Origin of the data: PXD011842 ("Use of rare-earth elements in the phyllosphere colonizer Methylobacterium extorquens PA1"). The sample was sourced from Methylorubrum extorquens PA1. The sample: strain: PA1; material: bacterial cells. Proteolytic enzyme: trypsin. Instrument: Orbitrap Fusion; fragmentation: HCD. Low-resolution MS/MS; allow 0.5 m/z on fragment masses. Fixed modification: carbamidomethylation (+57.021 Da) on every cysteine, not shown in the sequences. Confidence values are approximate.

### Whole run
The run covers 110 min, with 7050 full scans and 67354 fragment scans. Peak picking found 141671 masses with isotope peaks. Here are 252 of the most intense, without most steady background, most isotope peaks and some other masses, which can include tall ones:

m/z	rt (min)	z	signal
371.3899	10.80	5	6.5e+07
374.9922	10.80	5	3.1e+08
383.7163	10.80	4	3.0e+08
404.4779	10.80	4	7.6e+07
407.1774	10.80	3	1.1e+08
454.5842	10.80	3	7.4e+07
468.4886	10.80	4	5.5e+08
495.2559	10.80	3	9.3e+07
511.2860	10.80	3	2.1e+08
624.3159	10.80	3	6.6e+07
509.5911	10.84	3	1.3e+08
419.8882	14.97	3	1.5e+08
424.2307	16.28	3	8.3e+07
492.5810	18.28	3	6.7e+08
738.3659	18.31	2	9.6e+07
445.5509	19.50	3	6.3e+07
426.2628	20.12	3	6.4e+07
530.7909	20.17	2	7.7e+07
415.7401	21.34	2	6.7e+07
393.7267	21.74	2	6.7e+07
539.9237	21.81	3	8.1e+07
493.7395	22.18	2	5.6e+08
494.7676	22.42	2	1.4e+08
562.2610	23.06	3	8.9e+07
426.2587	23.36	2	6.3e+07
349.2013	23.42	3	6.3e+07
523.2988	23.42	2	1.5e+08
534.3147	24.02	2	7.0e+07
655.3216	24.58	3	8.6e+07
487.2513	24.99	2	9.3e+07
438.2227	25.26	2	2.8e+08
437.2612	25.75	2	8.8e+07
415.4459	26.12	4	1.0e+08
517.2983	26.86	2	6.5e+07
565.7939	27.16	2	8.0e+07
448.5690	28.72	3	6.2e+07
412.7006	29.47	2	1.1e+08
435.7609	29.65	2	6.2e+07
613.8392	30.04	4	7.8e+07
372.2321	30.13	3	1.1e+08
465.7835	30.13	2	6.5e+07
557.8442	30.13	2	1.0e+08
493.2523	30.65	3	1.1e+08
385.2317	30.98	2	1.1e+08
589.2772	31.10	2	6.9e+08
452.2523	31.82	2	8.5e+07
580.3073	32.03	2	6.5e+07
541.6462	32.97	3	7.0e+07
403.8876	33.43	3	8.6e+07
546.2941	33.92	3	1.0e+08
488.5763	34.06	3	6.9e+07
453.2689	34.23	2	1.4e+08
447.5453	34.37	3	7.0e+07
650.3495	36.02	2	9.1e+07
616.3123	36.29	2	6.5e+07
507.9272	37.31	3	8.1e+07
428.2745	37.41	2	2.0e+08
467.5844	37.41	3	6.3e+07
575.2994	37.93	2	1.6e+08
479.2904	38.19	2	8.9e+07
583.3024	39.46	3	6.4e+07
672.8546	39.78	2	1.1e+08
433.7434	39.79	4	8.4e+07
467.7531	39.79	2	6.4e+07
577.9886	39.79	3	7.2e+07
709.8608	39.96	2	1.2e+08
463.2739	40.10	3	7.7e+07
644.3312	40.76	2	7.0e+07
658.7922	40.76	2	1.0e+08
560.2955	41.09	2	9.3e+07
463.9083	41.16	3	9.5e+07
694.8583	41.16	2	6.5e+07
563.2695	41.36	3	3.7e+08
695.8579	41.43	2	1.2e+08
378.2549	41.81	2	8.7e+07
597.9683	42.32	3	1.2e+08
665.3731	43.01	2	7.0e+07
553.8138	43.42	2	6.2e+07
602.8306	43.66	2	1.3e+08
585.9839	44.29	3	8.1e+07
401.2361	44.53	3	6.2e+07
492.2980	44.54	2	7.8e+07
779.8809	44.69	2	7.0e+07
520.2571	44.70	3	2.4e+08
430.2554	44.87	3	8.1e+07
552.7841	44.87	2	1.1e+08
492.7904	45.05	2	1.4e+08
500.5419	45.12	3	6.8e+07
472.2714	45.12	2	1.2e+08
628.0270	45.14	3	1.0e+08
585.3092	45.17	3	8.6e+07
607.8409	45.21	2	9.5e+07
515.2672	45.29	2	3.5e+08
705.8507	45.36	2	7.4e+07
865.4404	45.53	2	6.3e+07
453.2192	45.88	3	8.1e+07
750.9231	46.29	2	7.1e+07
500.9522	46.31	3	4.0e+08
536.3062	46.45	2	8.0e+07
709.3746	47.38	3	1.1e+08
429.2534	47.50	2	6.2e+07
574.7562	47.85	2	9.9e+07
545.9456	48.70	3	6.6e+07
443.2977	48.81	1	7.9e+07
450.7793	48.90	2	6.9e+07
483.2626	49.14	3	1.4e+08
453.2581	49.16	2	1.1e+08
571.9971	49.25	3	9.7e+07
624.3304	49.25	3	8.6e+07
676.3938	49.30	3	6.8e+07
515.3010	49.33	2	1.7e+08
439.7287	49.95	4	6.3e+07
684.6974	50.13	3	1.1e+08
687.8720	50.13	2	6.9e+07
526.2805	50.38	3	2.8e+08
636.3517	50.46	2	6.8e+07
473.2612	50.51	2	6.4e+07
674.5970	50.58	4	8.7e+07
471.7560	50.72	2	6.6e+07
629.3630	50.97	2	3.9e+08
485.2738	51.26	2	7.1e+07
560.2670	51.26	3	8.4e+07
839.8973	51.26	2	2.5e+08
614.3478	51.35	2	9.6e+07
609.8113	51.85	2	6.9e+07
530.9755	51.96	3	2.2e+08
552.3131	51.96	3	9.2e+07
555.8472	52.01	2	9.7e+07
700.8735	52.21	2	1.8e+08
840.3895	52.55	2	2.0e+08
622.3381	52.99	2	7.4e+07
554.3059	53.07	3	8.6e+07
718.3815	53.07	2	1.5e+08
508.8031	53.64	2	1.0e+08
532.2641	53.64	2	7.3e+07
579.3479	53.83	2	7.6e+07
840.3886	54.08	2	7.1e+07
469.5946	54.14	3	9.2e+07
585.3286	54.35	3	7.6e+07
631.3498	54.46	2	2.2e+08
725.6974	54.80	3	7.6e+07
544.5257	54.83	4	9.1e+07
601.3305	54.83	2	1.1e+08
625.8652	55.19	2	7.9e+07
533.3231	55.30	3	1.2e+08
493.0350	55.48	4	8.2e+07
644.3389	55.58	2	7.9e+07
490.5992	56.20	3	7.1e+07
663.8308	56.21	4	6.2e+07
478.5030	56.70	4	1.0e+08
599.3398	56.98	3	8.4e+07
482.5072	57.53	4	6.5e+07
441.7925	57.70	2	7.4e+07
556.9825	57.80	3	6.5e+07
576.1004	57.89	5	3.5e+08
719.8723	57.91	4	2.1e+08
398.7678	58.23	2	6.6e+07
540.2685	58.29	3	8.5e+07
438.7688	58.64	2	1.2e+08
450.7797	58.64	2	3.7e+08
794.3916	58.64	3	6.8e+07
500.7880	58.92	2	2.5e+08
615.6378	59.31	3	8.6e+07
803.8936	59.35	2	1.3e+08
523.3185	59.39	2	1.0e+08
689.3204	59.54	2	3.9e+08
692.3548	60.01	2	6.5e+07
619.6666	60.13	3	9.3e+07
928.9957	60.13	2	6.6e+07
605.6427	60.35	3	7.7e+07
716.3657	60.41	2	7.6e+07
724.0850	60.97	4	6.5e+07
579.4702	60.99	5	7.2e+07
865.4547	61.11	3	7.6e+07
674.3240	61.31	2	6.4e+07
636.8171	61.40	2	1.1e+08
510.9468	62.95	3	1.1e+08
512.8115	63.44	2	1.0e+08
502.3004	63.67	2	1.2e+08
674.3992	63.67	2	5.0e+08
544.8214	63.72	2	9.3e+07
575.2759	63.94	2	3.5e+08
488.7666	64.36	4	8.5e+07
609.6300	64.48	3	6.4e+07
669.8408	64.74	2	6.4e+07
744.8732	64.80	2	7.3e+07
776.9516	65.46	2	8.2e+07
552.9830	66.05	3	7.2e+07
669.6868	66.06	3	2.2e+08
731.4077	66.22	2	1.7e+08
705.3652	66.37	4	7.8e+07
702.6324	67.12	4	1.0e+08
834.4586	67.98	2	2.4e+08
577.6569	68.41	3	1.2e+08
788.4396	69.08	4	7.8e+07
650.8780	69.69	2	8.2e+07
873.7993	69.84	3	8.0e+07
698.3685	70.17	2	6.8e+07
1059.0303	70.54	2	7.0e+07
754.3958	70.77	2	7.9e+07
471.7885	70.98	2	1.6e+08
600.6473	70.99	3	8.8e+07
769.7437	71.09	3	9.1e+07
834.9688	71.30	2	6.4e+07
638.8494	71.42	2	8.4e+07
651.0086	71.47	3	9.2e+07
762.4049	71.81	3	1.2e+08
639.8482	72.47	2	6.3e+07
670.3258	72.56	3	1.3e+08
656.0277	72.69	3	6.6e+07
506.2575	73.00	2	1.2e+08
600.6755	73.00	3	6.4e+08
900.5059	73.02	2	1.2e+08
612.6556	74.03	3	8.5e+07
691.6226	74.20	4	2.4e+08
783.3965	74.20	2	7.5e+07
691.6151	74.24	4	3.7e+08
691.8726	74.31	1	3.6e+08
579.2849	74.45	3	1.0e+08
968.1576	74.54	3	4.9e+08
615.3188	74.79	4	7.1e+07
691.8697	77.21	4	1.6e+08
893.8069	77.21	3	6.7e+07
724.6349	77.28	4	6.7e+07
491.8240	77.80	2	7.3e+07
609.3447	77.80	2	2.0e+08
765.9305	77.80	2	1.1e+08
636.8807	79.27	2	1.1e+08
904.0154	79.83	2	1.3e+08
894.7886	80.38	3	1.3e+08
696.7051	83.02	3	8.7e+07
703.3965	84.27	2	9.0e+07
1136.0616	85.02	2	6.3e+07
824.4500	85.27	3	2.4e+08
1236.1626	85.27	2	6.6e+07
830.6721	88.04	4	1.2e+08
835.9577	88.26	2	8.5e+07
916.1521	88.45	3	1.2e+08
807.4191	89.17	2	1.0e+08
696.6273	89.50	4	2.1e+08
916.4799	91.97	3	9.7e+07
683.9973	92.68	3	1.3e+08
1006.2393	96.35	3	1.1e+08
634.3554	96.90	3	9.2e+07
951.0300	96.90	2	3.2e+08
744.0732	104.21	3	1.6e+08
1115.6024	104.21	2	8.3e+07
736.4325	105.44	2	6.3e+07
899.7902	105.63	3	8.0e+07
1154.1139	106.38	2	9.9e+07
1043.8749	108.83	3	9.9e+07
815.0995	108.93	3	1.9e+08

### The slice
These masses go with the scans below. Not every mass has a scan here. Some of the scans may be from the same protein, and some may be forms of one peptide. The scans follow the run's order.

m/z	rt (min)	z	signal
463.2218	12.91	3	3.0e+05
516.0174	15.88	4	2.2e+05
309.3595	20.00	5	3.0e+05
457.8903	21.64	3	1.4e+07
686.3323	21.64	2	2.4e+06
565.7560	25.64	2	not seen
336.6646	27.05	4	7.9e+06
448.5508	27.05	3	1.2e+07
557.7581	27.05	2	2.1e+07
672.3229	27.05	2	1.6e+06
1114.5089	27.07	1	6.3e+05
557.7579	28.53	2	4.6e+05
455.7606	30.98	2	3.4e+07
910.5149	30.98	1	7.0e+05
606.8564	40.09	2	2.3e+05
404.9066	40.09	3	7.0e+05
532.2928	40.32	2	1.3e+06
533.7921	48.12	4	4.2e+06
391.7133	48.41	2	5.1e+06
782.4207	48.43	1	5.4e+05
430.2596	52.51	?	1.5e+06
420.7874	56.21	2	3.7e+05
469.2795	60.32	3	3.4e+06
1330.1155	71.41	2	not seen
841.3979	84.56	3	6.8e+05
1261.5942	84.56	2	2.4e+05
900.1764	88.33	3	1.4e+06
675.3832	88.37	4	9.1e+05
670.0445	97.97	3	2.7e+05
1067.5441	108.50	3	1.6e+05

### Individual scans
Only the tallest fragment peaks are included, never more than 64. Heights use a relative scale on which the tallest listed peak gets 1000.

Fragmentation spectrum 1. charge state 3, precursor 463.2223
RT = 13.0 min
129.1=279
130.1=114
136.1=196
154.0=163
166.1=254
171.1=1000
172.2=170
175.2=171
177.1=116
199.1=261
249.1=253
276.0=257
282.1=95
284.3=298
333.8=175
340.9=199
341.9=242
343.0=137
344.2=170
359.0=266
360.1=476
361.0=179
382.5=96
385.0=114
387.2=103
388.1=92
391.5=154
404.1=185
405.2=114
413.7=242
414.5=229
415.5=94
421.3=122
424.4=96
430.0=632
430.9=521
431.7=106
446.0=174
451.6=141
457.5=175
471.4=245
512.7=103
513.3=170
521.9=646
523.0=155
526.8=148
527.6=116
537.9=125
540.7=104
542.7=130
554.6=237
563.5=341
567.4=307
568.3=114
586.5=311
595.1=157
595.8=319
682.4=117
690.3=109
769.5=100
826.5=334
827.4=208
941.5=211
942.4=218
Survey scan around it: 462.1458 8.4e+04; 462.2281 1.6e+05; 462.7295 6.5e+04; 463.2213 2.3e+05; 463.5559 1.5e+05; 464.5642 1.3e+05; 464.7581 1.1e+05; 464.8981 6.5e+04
Likeliest peptide: VVM(+15.99)TDGSDYKTR [99%]
Annotated peaks:
171.1 a2
521.9 y9 2+
826.5 y7
586.5 y10-H2O 2+
567.4 y4
284.3 y4 2+
199.1 b2
471.4 y8 2+
413.7 y7 2+
341.9 y5 2+
941.5 y8
827.4 y7 M+1
136.1 immonium Y
404.1 y3
457.5 parent-H2O 3+
175.2 y1
682.4 y5
568.3 y4 M+1
769.5 y6

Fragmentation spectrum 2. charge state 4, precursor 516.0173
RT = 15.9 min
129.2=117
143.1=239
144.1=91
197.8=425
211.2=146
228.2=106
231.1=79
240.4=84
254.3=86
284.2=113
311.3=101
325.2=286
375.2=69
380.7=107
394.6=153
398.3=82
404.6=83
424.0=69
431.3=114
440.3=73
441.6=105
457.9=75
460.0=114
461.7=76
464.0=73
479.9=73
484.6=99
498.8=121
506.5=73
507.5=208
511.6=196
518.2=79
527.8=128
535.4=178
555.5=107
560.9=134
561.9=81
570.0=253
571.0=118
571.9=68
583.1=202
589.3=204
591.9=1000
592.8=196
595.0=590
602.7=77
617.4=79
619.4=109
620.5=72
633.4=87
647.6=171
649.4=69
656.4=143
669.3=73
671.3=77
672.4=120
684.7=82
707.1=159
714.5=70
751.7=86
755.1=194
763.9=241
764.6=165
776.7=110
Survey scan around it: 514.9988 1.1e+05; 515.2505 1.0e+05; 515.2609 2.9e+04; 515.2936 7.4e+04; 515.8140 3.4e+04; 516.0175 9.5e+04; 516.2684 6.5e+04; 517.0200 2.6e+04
Likeliest peptide: ARPPLGGTEPARDASATEHK [99%]
Annotated peaks:
591.9 y11 2+
325.2 b3 or b7 2+
763.9 y15 2+
535.4 b5
707.1 y13 2+
211.2 b2-NH3
656.4 y12 2+
672.4 y6
284.2 y2
228.2 b2
479.9 b10-H2O 2+
649.4 b7

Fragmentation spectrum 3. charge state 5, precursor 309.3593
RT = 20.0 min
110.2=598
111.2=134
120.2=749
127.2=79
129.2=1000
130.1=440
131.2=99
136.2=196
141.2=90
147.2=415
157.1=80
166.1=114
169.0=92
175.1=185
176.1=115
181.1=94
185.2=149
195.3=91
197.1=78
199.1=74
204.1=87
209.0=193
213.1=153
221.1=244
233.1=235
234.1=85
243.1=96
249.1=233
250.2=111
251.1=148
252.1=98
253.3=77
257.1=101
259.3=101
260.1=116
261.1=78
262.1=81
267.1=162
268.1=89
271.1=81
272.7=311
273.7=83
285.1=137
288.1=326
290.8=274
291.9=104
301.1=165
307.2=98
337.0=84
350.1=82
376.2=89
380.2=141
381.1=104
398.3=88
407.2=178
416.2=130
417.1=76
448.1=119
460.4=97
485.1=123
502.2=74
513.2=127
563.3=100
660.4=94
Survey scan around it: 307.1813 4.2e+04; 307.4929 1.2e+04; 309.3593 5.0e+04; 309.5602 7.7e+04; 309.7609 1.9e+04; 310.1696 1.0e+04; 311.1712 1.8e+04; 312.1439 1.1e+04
Likeliest peptide: AKGTEHPDYHFIK [85%] or none of these [15%]
Annotated peaks:
129.2 b3 2+ or y1-H2O
120.2 immonium F
110.2 immonium H
147.2 y1
272.7 y4 2+
136.2 immonium Y
407.2 y3
260.1 y2
257.1 b3
460.4 y7 2+

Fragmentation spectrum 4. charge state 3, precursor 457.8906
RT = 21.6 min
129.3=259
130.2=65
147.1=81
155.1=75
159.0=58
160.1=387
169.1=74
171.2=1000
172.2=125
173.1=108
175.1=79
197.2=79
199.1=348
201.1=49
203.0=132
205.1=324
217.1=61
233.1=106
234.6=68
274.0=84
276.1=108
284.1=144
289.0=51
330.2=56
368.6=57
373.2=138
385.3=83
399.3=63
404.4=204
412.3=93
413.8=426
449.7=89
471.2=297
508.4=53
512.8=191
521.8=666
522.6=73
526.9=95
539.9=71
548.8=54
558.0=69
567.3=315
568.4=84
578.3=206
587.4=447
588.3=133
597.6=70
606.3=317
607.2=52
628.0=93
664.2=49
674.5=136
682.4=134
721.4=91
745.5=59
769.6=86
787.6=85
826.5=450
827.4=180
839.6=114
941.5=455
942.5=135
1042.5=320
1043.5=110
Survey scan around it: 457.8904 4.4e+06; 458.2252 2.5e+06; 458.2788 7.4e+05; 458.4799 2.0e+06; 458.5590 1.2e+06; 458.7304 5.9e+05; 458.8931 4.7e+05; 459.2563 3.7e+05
Relative to scan 1, this peptide measures about 16.00 Da lighter. The peaks in common include that scan's y4 2+, y5, y6, y7, y7 2+, y8, y8 2+ and y9 2+.
Likeliest peptide: VVMTDGSDYKTR [99%]
Annotated peaks:
171.2 a2
521.8 y9 2+
941.5 y8
826.5 y7
587.4 y10 2+
413.8 y7 2+
199.1 b2
1042.5 y9
567.3 y4
471.2 y8 2+
578.3 y10-H2O 2+
404.4 y3
512.8 y9-H2O 2+
827.4 y7 M+1
284.1 y4 2+
942.5 y8 M+1
682.4 y5
203.0 y3 2+
1043.5 y9 M+1
276.1 y2
628.0 y11-H2O 2+
769.6 y6
568.4 y4 M+1
385.3 y6 2+
175.1 y1
539.9 b10-H2O 2+
330.2 b3
548.8 b10 2+
664.2 y5-H2O

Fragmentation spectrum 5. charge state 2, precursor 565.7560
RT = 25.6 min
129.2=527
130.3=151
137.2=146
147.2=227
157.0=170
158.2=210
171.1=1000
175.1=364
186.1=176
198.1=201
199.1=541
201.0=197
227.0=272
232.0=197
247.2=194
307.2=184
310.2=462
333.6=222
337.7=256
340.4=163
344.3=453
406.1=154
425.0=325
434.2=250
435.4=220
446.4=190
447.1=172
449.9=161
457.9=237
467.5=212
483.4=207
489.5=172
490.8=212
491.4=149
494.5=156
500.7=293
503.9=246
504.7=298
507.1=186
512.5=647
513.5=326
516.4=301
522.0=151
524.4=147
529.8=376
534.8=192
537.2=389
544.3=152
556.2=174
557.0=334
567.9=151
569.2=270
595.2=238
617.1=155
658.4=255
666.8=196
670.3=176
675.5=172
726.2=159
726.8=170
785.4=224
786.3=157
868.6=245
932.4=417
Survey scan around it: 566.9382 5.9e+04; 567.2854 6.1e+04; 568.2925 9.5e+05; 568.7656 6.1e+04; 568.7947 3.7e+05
Relative to scan 1, the neutral mass is about 257.15 Da lighter. The peaks in common include that scan's b2. Moved by the same mass: scan 1's y3 to 147.2 (y1 here), y4 to 310.2 (y2 here), y5 to 425.0 (y3 here), y7 to 569.2 (y5 here).
Likeliest peptide: VVM(+15.99)TDGSDYK [99%]
Annotated peaks:
171.1 a2
199.1 b2
310.2 y2
932.4 y8
557.0 parent-H2O 2+
425.0 y3
516.4 y9 2+
569.2 y5
147.2 y1
785.4 y7
544.3 b5-H2O

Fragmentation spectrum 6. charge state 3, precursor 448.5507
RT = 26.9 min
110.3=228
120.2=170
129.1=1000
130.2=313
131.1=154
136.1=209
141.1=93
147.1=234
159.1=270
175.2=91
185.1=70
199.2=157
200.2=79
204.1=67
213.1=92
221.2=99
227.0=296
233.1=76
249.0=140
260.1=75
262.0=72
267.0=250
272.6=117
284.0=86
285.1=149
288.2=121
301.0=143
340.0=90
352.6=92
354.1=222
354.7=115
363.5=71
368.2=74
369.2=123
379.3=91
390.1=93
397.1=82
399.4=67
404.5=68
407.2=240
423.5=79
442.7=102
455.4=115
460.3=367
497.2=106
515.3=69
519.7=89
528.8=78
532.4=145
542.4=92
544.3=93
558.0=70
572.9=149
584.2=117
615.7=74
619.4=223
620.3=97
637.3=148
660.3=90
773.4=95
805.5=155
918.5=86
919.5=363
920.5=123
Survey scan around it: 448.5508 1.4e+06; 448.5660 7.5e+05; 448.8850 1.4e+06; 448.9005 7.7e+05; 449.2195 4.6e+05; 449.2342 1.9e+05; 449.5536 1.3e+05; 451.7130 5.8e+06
Likeliest peptide: GTEHPDYHFIK [99%]
Annotated peaks:
129.1 y1-H2O
460.3 y7 2+
919.5 y7
159.1 b2
407.2 y3 or b4-H2O
147.1 y1
136.1 immonium Y
120.2 immonium F
637.3 b6
920.5 y7 M+1
288.2 b3
442.7 parent-H2O 3+
141.1 b2-H2O
544.3 y4
213.1 b4 2+
528.8 y8 2+

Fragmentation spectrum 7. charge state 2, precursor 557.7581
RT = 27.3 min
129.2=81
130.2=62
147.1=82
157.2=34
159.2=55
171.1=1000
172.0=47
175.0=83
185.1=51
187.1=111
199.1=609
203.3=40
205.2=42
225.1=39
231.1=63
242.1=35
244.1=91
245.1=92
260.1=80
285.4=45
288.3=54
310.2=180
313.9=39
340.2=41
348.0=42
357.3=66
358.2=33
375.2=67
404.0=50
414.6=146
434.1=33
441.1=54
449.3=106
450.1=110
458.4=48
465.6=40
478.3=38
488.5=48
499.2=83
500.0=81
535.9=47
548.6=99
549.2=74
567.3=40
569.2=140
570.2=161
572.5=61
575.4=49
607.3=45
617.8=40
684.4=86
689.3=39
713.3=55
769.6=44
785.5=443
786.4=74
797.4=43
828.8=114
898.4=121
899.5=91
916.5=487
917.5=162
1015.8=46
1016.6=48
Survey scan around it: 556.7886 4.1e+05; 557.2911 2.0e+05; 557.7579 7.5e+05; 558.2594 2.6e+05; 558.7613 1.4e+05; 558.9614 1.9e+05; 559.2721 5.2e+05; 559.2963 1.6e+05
Compared with scan 5, the neutral mass is about 16.00 Da lighter. The peaks in common include scan 5's b2, y1, y2, y5 and y7. Moved by the same mass: scan 5's y8 to 916.5.
Likeliest peptide: VVMTDGSDYK [99%]
Annotated peaks:
171.1 a2
199.1 b2
916.5 y8
785.5 y7
310.2 y2
917.5 y8 M+1
569.2 y5
898.4 y8-H2O
548.6 parent-H2O 2+
684.4 y6
147.1 y1
129.2 y1-H2O
786.4 y7 M+1

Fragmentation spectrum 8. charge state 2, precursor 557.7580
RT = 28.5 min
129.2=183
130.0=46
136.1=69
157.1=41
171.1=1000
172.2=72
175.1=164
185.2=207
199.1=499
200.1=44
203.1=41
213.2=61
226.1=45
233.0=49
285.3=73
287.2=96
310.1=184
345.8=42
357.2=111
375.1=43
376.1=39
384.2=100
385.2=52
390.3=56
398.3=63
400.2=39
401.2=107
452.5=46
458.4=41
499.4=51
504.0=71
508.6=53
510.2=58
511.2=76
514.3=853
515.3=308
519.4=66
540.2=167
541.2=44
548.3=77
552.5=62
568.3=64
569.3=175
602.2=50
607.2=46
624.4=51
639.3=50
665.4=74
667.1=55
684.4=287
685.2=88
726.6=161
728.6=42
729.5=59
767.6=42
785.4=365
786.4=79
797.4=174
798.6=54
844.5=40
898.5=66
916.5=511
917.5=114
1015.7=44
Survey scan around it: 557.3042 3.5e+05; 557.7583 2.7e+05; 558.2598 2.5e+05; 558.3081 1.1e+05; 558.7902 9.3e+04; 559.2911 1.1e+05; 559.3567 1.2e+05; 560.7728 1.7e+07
The same precursor as scan 7. Recurring here: scan 7's b2, y2, y5, y6, y7 and y8.
Likeliest peptide: VVMTDGSDYK [99%]
Annotated peaks:
171.1 a2
916.5 y8
199.1 b2
785.4 y7
684.4 y6
310.1 y2
129.2 y1-H2O
569.3 y5
917.5 y8 M+1
384.2 y7-H2O 2+
685.2 y6 M+1
786.4 y7 M+1
136.1 immonium Y

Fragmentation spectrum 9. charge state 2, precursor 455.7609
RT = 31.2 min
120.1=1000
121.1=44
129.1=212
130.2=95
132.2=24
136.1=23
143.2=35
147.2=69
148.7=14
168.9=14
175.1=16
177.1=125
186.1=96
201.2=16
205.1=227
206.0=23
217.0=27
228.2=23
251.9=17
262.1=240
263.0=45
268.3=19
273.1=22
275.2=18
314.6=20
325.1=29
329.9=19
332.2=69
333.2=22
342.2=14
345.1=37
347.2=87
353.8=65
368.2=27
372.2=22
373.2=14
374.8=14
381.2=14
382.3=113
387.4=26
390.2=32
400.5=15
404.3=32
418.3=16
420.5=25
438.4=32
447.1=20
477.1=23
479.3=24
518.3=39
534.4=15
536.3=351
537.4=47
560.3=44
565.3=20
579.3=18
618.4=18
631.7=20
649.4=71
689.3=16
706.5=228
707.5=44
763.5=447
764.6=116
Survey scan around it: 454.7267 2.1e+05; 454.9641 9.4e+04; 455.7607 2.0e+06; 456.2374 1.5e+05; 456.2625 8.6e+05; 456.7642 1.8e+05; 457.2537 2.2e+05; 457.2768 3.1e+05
Likeliest peptide: FGGLGFGKK [99%]
Annotated peaks:
763.5 y8
536.3 y5
262.1 b3
706.5 y7
205.1 b2
129.1 y1-H2O
177.1 a2
764.6 y8 M+1
382.3 y8 2+
347.2 a4
649.4 y6
147.2 y1
332.2 y3
353.8 y7 2+
537.4 y5 M+1
707.5 y7 M+1
518.3 y5-H2O
479.3 y4
579.3 b6

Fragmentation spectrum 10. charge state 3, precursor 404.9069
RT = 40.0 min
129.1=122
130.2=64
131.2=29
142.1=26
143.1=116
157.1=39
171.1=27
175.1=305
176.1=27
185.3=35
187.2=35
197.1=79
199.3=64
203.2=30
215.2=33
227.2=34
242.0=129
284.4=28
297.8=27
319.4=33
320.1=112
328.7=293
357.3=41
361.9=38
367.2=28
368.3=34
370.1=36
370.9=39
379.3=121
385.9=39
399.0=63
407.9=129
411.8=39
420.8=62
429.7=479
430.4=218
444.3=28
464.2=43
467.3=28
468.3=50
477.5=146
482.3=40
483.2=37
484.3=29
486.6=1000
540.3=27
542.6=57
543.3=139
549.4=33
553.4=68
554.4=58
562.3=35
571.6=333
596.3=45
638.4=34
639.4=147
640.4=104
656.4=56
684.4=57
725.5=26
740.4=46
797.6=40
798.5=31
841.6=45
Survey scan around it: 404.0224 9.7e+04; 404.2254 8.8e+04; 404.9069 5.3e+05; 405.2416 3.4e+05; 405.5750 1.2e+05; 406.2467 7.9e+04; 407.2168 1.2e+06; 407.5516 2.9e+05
Likeliest peptide: AGLLTTPLRDR [99%]
Annotated peaks:
486.6 y8 2+
429.7 y7 2+
571.6 y10 2+
175.1 y1
328.7 y5 2+
639.4 y5-NH3
477.5 y8-H2O 2+
543.3 y9 2+
242.0 b3
129.1 b2
379.3 y6 2+
320.1 y5-H2O 2+ or y5-NH3 2+
656.4 y5

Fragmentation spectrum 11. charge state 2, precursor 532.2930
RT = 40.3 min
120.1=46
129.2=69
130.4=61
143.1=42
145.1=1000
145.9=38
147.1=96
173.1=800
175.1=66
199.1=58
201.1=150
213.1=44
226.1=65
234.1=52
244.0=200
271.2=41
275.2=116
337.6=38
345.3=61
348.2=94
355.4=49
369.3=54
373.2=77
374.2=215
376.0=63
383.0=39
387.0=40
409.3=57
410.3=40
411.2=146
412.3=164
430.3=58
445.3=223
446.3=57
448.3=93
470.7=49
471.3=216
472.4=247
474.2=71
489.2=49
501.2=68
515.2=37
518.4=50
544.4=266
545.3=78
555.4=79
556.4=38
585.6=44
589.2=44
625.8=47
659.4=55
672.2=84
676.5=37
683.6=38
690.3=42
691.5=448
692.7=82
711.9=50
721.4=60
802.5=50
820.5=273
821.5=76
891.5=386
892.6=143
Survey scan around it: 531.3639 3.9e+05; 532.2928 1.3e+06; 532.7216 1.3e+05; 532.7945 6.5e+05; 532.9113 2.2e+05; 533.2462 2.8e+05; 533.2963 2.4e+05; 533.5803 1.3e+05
Likeliest peptide: TAAEFVAVGAK [99%]
Annotated peaks:
145.1 a2
173.1 b2
691.5 y7
891.5 y9
820.5 y8
544.4 y6
445.3 y5
374.2 y4
244.0 b3
201.1 y2-NH3
892.6 y9 M+1
275.2 y3
147.1 y1
692.7 y7 M+1
545.3 y6 M+1
373.2 b4
821.5 y8 M+1
129.2 y1-H2O
226.1 b3-H2O
802.5 y8-H2O
120.1 immonium F
690.3 b7

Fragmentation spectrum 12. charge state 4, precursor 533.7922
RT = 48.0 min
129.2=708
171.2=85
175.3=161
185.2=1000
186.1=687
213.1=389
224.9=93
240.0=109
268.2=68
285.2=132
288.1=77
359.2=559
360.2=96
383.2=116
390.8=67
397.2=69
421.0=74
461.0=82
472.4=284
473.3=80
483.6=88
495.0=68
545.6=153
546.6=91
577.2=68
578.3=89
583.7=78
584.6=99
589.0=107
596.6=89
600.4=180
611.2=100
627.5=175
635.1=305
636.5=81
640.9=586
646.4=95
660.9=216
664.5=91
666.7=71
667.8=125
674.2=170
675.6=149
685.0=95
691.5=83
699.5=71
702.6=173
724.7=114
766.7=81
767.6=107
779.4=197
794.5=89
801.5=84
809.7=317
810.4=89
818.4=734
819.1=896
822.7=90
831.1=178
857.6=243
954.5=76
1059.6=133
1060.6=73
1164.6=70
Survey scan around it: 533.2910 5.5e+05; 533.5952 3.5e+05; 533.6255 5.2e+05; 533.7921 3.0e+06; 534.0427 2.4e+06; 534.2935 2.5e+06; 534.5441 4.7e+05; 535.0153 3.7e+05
Likeliest peptide: unknown

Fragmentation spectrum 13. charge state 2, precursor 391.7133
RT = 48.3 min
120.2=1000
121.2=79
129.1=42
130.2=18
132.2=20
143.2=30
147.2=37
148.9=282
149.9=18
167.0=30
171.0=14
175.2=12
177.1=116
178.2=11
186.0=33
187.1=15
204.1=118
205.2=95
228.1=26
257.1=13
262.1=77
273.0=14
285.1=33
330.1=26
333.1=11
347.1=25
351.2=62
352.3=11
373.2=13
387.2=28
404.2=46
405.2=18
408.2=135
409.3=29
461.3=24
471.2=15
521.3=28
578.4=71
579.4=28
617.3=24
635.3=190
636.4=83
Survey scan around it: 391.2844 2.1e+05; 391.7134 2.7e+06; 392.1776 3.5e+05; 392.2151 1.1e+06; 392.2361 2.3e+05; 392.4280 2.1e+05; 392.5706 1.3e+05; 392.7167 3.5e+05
Compared with scan 9, this peptide measures about 128.10 Da lighter. Recurring here: scan 9's b2, b3 and y1. Shifted by that mass: scan 9's y3 to 204.1 (y2 here), y4 to 351.2 (y3 here), y5 to 408.2 (y4 here), y6 to 521.3 (y5 here), y7 to 578.4 (y6 here).
Likeliest peptide: FGGLGFGK [99%]
Annotated peaks:
635.3 y7
408.2 y4
204.1 y2
177.1 a2
205.2 b2
636.4 b7
262.1 b3
578.4 y6
351.2 y3
404.2 a5
129.1 y1-H2O
147.2 y1
186.0 y2-H2O
409.3 y4 M+1
521.3 y5
617.3 y7-H2O
352.3 y3 M+1

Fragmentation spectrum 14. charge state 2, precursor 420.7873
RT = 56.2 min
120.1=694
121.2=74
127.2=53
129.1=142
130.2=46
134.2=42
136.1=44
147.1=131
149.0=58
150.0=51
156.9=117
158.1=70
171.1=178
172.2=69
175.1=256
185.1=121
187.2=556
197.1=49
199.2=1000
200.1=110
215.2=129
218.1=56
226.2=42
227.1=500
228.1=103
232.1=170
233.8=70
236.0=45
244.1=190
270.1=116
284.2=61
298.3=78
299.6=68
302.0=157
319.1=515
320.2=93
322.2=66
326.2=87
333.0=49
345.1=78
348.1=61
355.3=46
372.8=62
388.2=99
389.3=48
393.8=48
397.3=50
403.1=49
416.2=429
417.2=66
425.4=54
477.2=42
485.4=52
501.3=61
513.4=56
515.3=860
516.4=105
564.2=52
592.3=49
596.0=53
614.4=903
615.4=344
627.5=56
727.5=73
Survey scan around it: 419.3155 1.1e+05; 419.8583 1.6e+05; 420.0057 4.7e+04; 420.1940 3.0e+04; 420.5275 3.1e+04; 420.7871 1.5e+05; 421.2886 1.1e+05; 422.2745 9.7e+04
Likeliest peptide: LLVVAIGR [99%]
Annotated peaks:
199.2 a2
614.4 y6
515.3 y5
227.1 b2
416.2 y4
615.4 y6 M+1
175.1 y1
232.1 y2
516.4 y5 M+1
326.2 b3
345.1 y3
727.5 y7
417.2 y4 M+1
425.4 b4
397.3 a4

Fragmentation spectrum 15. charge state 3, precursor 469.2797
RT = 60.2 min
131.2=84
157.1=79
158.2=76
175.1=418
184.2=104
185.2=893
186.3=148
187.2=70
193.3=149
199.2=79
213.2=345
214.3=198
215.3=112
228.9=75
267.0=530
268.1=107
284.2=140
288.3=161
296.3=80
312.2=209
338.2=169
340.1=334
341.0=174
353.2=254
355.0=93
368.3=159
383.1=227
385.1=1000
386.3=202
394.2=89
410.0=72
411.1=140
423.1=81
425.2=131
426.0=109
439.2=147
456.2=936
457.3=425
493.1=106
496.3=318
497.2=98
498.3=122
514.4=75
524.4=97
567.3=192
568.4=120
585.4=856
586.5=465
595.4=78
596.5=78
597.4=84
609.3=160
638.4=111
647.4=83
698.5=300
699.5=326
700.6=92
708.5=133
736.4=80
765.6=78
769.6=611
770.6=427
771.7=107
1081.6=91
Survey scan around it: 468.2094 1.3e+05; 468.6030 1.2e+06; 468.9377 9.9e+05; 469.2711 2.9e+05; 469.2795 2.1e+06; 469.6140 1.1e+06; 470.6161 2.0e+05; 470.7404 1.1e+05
Likeliest peptide: unknown

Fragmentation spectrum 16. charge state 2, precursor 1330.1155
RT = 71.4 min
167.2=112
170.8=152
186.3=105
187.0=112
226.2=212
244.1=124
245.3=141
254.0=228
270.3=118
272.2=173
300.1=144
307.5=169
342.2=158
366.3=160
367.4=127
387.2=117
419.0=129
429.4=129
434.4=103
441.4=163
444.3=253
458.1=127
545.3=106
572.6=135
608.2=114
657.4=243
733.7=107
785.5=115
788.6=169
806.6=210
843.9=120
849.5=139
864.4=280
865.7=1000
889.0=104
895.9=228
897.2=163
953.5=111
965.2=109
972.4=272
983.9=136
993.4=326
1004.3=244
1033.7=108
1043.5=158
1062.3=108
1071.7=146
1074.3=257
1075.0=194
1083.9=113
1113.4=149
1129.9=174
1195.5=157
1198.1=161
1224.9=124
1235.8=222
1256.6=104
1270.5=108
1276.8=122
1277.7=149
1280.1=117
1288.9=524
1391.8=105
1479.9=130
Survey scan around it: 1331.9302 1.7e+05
Likeliest peptide: no reliable match

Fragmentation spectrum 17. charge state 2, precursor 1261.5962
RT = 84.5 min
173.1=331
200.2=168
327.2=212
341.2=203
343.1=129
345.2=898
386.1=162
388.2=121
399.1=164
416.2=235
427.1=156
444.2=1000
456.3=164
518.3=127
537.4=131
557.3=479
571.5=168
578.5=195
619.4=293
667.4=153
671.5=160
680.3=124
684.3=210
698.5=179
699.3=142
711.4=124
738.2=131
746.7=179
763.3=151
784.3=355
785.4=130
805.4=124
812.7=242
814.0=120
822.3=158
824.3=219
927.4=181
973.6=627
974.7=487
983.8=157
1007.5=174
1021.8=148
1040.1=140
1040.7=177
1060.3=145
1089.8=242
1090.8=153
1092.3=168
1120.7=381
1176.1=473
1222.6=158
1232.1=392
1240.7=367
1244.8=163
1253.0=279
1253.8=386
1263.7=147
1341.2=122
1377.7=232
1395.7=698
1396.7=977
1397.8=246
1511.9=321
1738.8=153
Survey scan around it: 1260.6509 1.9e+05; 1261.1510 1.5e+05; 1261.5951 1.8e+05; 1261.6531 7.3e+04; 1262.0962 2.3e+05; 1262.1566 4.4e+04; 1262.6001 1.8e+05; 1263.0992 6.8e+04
Likeliest peptide: (+43.01)-EGDVLNLDIDPSTHPAWTGGEQK [90%]
Annotated peaks:
444.2 b4
345.2 b3
1395.7 y13
973.6 y9
974.7 y9 M+1
557.3 b5
784.3 b7
173.1 b1
619.4 y6
1253.0 parent-H2O 2+
812.7 y15 2+
1089.8 y20 2+
416.2 a4
1377.7 y13-H2O
327.2 b3-H2O
698.5 y13 2+
983.8 y18 2+
1738.8 y16
1040.1 y19 2+
785.4 b7 M+1
518.3 y5
805.4 y7

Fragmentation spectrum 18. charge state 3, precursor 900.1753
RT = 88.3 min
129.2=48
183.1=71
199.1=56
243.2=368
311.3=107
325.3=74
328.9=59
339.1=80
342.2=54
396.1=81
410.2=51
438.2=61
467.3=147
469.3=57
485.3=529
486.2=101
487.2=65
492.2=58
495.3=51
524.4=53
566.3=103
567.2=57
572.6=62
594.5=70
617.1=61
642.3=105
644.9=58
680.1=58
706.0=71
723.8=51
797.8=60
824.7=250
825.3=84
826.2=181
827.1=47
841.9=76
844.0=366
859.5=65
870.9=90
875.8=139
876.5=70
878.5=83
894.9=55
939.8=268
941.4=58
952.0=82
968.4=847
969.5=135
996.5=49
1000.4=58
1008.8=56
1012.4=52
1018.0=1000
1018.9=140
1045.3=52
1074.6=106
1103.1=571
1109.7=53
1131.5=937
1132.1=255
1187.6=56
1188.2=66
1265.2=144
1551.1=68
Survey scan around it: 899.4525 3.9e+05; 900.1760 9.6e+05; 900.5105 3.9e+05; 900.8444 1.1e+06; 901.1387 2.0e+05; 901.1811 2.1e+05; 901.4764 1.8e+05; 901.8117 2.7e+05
Likeliest peptide: VAGPIGGIVGGAVGGAVGGVNGVLGIDPGRR [90%]
Annotated peaks:
1018.0 y23 2+
1131.5 y26 2+
968.4 y22 2+
1103.1 y25 2+
485.3 y4
243.2 y4 2+
939.8 y21 2+
824.7 y28 3+
826.2 y18 2+
467.3 y4-H2O or a6
1265.2 y29 2+
875.8 y19 2+
1074.6 y24 2+
486.2 y4 M+1
878.5 b11
325.3 b4
438.2 b5
797.8 y17 2+
1187.6 y27 2+
524.4 a7
495.3 b6
410.2 a5

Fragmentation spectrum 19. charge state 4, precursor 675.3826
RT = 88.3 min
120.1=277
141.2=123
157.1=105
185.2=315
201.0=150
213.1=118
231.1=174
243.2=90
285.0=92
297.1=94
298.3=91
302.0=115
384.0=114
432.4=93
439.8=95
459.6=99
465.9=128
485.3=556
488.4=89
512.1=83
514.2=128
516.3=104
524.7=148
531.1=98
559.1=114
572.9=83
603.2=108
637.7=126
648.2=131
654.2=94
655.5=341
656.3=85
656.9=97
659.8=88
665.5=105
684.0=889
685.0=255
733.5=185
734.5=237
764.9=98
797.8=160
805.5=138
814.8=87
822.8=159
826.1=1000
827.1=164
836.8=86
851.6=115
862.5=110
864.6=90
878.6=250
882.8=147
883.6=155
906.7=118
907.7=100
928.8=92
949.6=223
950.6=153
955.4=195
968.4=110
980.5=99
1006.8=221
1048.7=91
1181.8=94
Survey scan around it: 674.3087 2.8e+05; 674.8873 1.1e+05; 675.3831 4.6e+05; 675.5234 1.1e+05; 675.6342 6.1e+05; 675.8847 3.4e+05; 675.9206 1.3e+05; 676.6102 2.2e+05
Same neutral mass as scan 18, at another charge and at about the same time. Recurring here: scan 18's b11, y4, y17 2+, y18 2+ and y22 2+.
Likeliest peptide: VAGPIGGIVGGAVGGAVGGVNGVLGIDPGRR [90%]
Annotated peaks:
826.1 y18 2+
684.0 y14 2+
485.3 y4
655.5 y13 2+
878.6 b11
949.6 b12
733.5 y15 2+
797.8 y17 2+
883.6 y8
950.6 b12 M+1
968.4 y22 2+
665.5 b8
1048.7 b13

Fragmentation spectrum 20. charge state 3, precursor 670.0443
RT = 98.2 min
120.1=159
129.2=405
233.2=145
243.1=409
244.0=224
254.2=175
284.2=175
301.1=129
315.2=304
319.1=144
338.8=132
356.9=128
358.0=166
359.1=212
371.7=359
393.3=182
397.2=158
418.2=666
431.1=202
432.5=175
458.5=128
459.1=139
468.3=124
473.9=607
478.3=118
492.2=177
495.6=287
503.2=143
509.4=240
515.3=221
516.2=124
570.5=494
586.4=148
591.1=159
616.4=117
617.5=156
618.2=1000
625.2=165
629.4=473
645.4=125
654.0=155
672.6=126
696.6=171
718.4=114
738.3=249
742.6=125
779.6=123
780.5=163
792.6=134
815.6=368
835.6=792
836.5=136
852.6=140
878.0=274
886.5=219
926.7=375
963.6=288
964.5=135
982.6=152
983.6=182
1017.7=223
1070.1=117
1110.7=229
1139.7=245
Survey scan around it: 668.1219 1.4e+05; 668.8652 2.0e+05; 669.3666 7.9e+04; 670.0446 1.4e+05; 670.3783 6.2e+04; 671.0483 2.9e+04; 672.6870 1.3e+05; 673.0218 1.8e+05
Likeliest peptide: IAADAVIANADVAALGGGLLGR [90%]
Annotated peaks:
629.4 y7
315.2 y7 2+
515.3 y5
983.6 y11
492.2 y11 2+
458.5 y4
742.6 y8

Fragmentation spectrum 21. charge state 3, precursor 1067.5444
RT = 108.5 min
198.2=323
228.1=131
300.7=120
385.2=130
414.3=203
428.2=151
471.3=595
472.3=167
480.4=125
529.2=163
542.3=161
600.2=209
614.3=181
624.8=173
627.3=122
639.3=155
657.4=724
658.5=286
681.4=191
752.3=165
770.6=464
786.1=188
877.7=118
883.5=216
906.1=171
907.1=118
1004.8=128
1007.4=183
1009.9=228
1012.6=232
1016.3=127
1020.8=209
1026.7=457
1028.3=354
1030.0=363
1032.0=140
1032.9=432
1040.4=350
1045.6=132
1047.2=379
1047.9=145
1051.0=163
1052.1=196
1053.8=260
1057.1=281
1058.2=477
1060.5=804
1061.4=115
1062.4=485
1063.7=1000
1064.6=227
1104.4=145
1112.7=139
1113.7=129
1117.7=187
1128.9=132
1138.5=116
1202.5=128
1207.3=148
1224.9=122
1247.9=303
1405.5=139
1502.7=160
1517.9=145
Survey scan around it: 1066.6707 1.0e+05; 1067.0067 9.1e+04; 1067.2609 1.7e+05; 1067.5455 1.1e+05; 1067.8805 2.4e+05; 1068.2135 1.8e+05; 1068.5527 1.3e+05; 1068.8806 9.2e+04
Likeliest peptide: LNPAVEEILYPAMEDYQLDLIIGEGPAAR [90%]
Annotated peaks:
657.4 y7
471.3 y5
770.6 y8
1030.0 y19 2+
658.5 y7 M+1
883.5 y9
600.2 y6
414.3 y4
786.1 b14 2+
472.3 y5 M+1
752.3 y8-H2O
639.3 y7-H2O
1207.3 b21-H2O 2+
1045.6 b18 2+
228.1 b2
1224.9 y22 2+
300.7 y6 2+

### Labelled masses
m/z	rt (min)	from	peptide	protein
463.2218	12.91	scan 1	VVM(+15.99)TDGSDYKTR	rpmE
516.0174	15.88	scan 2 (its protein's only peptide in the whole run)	ARPPLGGTEPARDASATEHK	Phage major capsid protein (A0AAX3WIW1) (rests on one peptide)
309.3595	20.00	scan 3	AKGTEHPDYHFIK	rpmE
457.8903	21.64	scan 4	VVMTDGSDYKTR	rpmE
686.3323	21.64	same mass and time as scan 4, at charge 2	VVMTDGSDYKTR	rpmE
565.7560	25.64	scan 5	VVM(+15.99)TDGSDYK	rpmE
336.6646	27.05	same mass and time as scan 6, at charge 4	GTEHPDYHFIK	rpmE
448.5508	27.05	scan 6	GTEHPDYHFIK	rpmE
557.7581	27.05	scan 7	VVMTDGSDYK	rpmE
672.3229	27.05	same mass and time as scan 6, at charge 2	GTEHPDYHFIK	rpmE
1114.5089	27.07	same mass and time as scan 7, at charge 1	VVMTDGSDYK	rpmE
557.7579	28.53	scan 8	VVMTDGSDYK	rpmE
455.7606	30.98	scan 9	FGGLGFGKK	rpmE
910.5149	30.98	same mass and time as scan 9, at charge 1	FGGLGFGKK	rpmE
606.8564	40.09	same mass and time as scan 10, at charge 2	AGLLTTPLRDR	ruvB
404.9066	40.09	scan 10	AGLLTTPLRDR	ruvB
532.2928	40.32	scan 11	TAAEFVAVGAK	Phospholipase A2 domain-containing protein (A0AAX3WH58)
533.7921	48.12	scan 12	no label	-
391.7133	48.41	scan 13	FGGLGFGK	rpmE
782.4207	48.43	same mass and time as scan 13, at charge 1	FGGLGFGK	rpmE
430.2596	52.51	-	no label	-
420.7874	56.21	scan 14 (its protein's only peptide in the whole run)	LLVVAIGR	rlmH (rests on one peptide)
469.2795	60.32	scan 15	no label	-
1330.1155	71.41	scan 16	no label	-
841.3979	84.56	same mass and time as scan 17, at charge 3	(+43.01)-EGDVLNLDIDPSTHPAWTGGEQK	rpmE
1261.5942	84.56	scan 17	(+43.01)-EGDVLNLDIDPSTHPAWTGGEQK	rpmE
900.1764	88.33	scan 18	VAGPIGGIVGGAVGGAVGGVNGVLGIDPGRR	Uncharacterized protein (A0A1S1P2Z8)
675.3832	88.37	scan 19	VAGPIGGIVGGAVGGAVGGVNGVLGIDPGRR	Uncharacterized protein (A0A1S1P2Z8)
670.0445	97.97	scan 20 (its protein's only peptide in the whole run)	IAADAVIANADVAALGGGLLGR	crtI (rests on one peptide)
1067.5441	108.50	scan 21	LNPAVEEILYPAMEDYQLDLIIGEGPAAR	ruvB

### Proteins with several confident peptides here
- Scans 1, 3, 4, 5, 6, 7, 8, 9, 13 and 17: 7 peptides of 50S ribosomal protein L31 (rpmE, A0A1S1P7M3, Methylorubrum extorquens). These scans cover residues 9-33, 39-61 and 76-84 of its 84 residues.
- Scans 10 and 21: 2 peptides of Holliday junction branch migration complex subunit RuvB (ruvB, A0A1S1P2T6, Methylorubrum extorquens). These scans cover residues 122-150 and 168-178 of its 356 residues.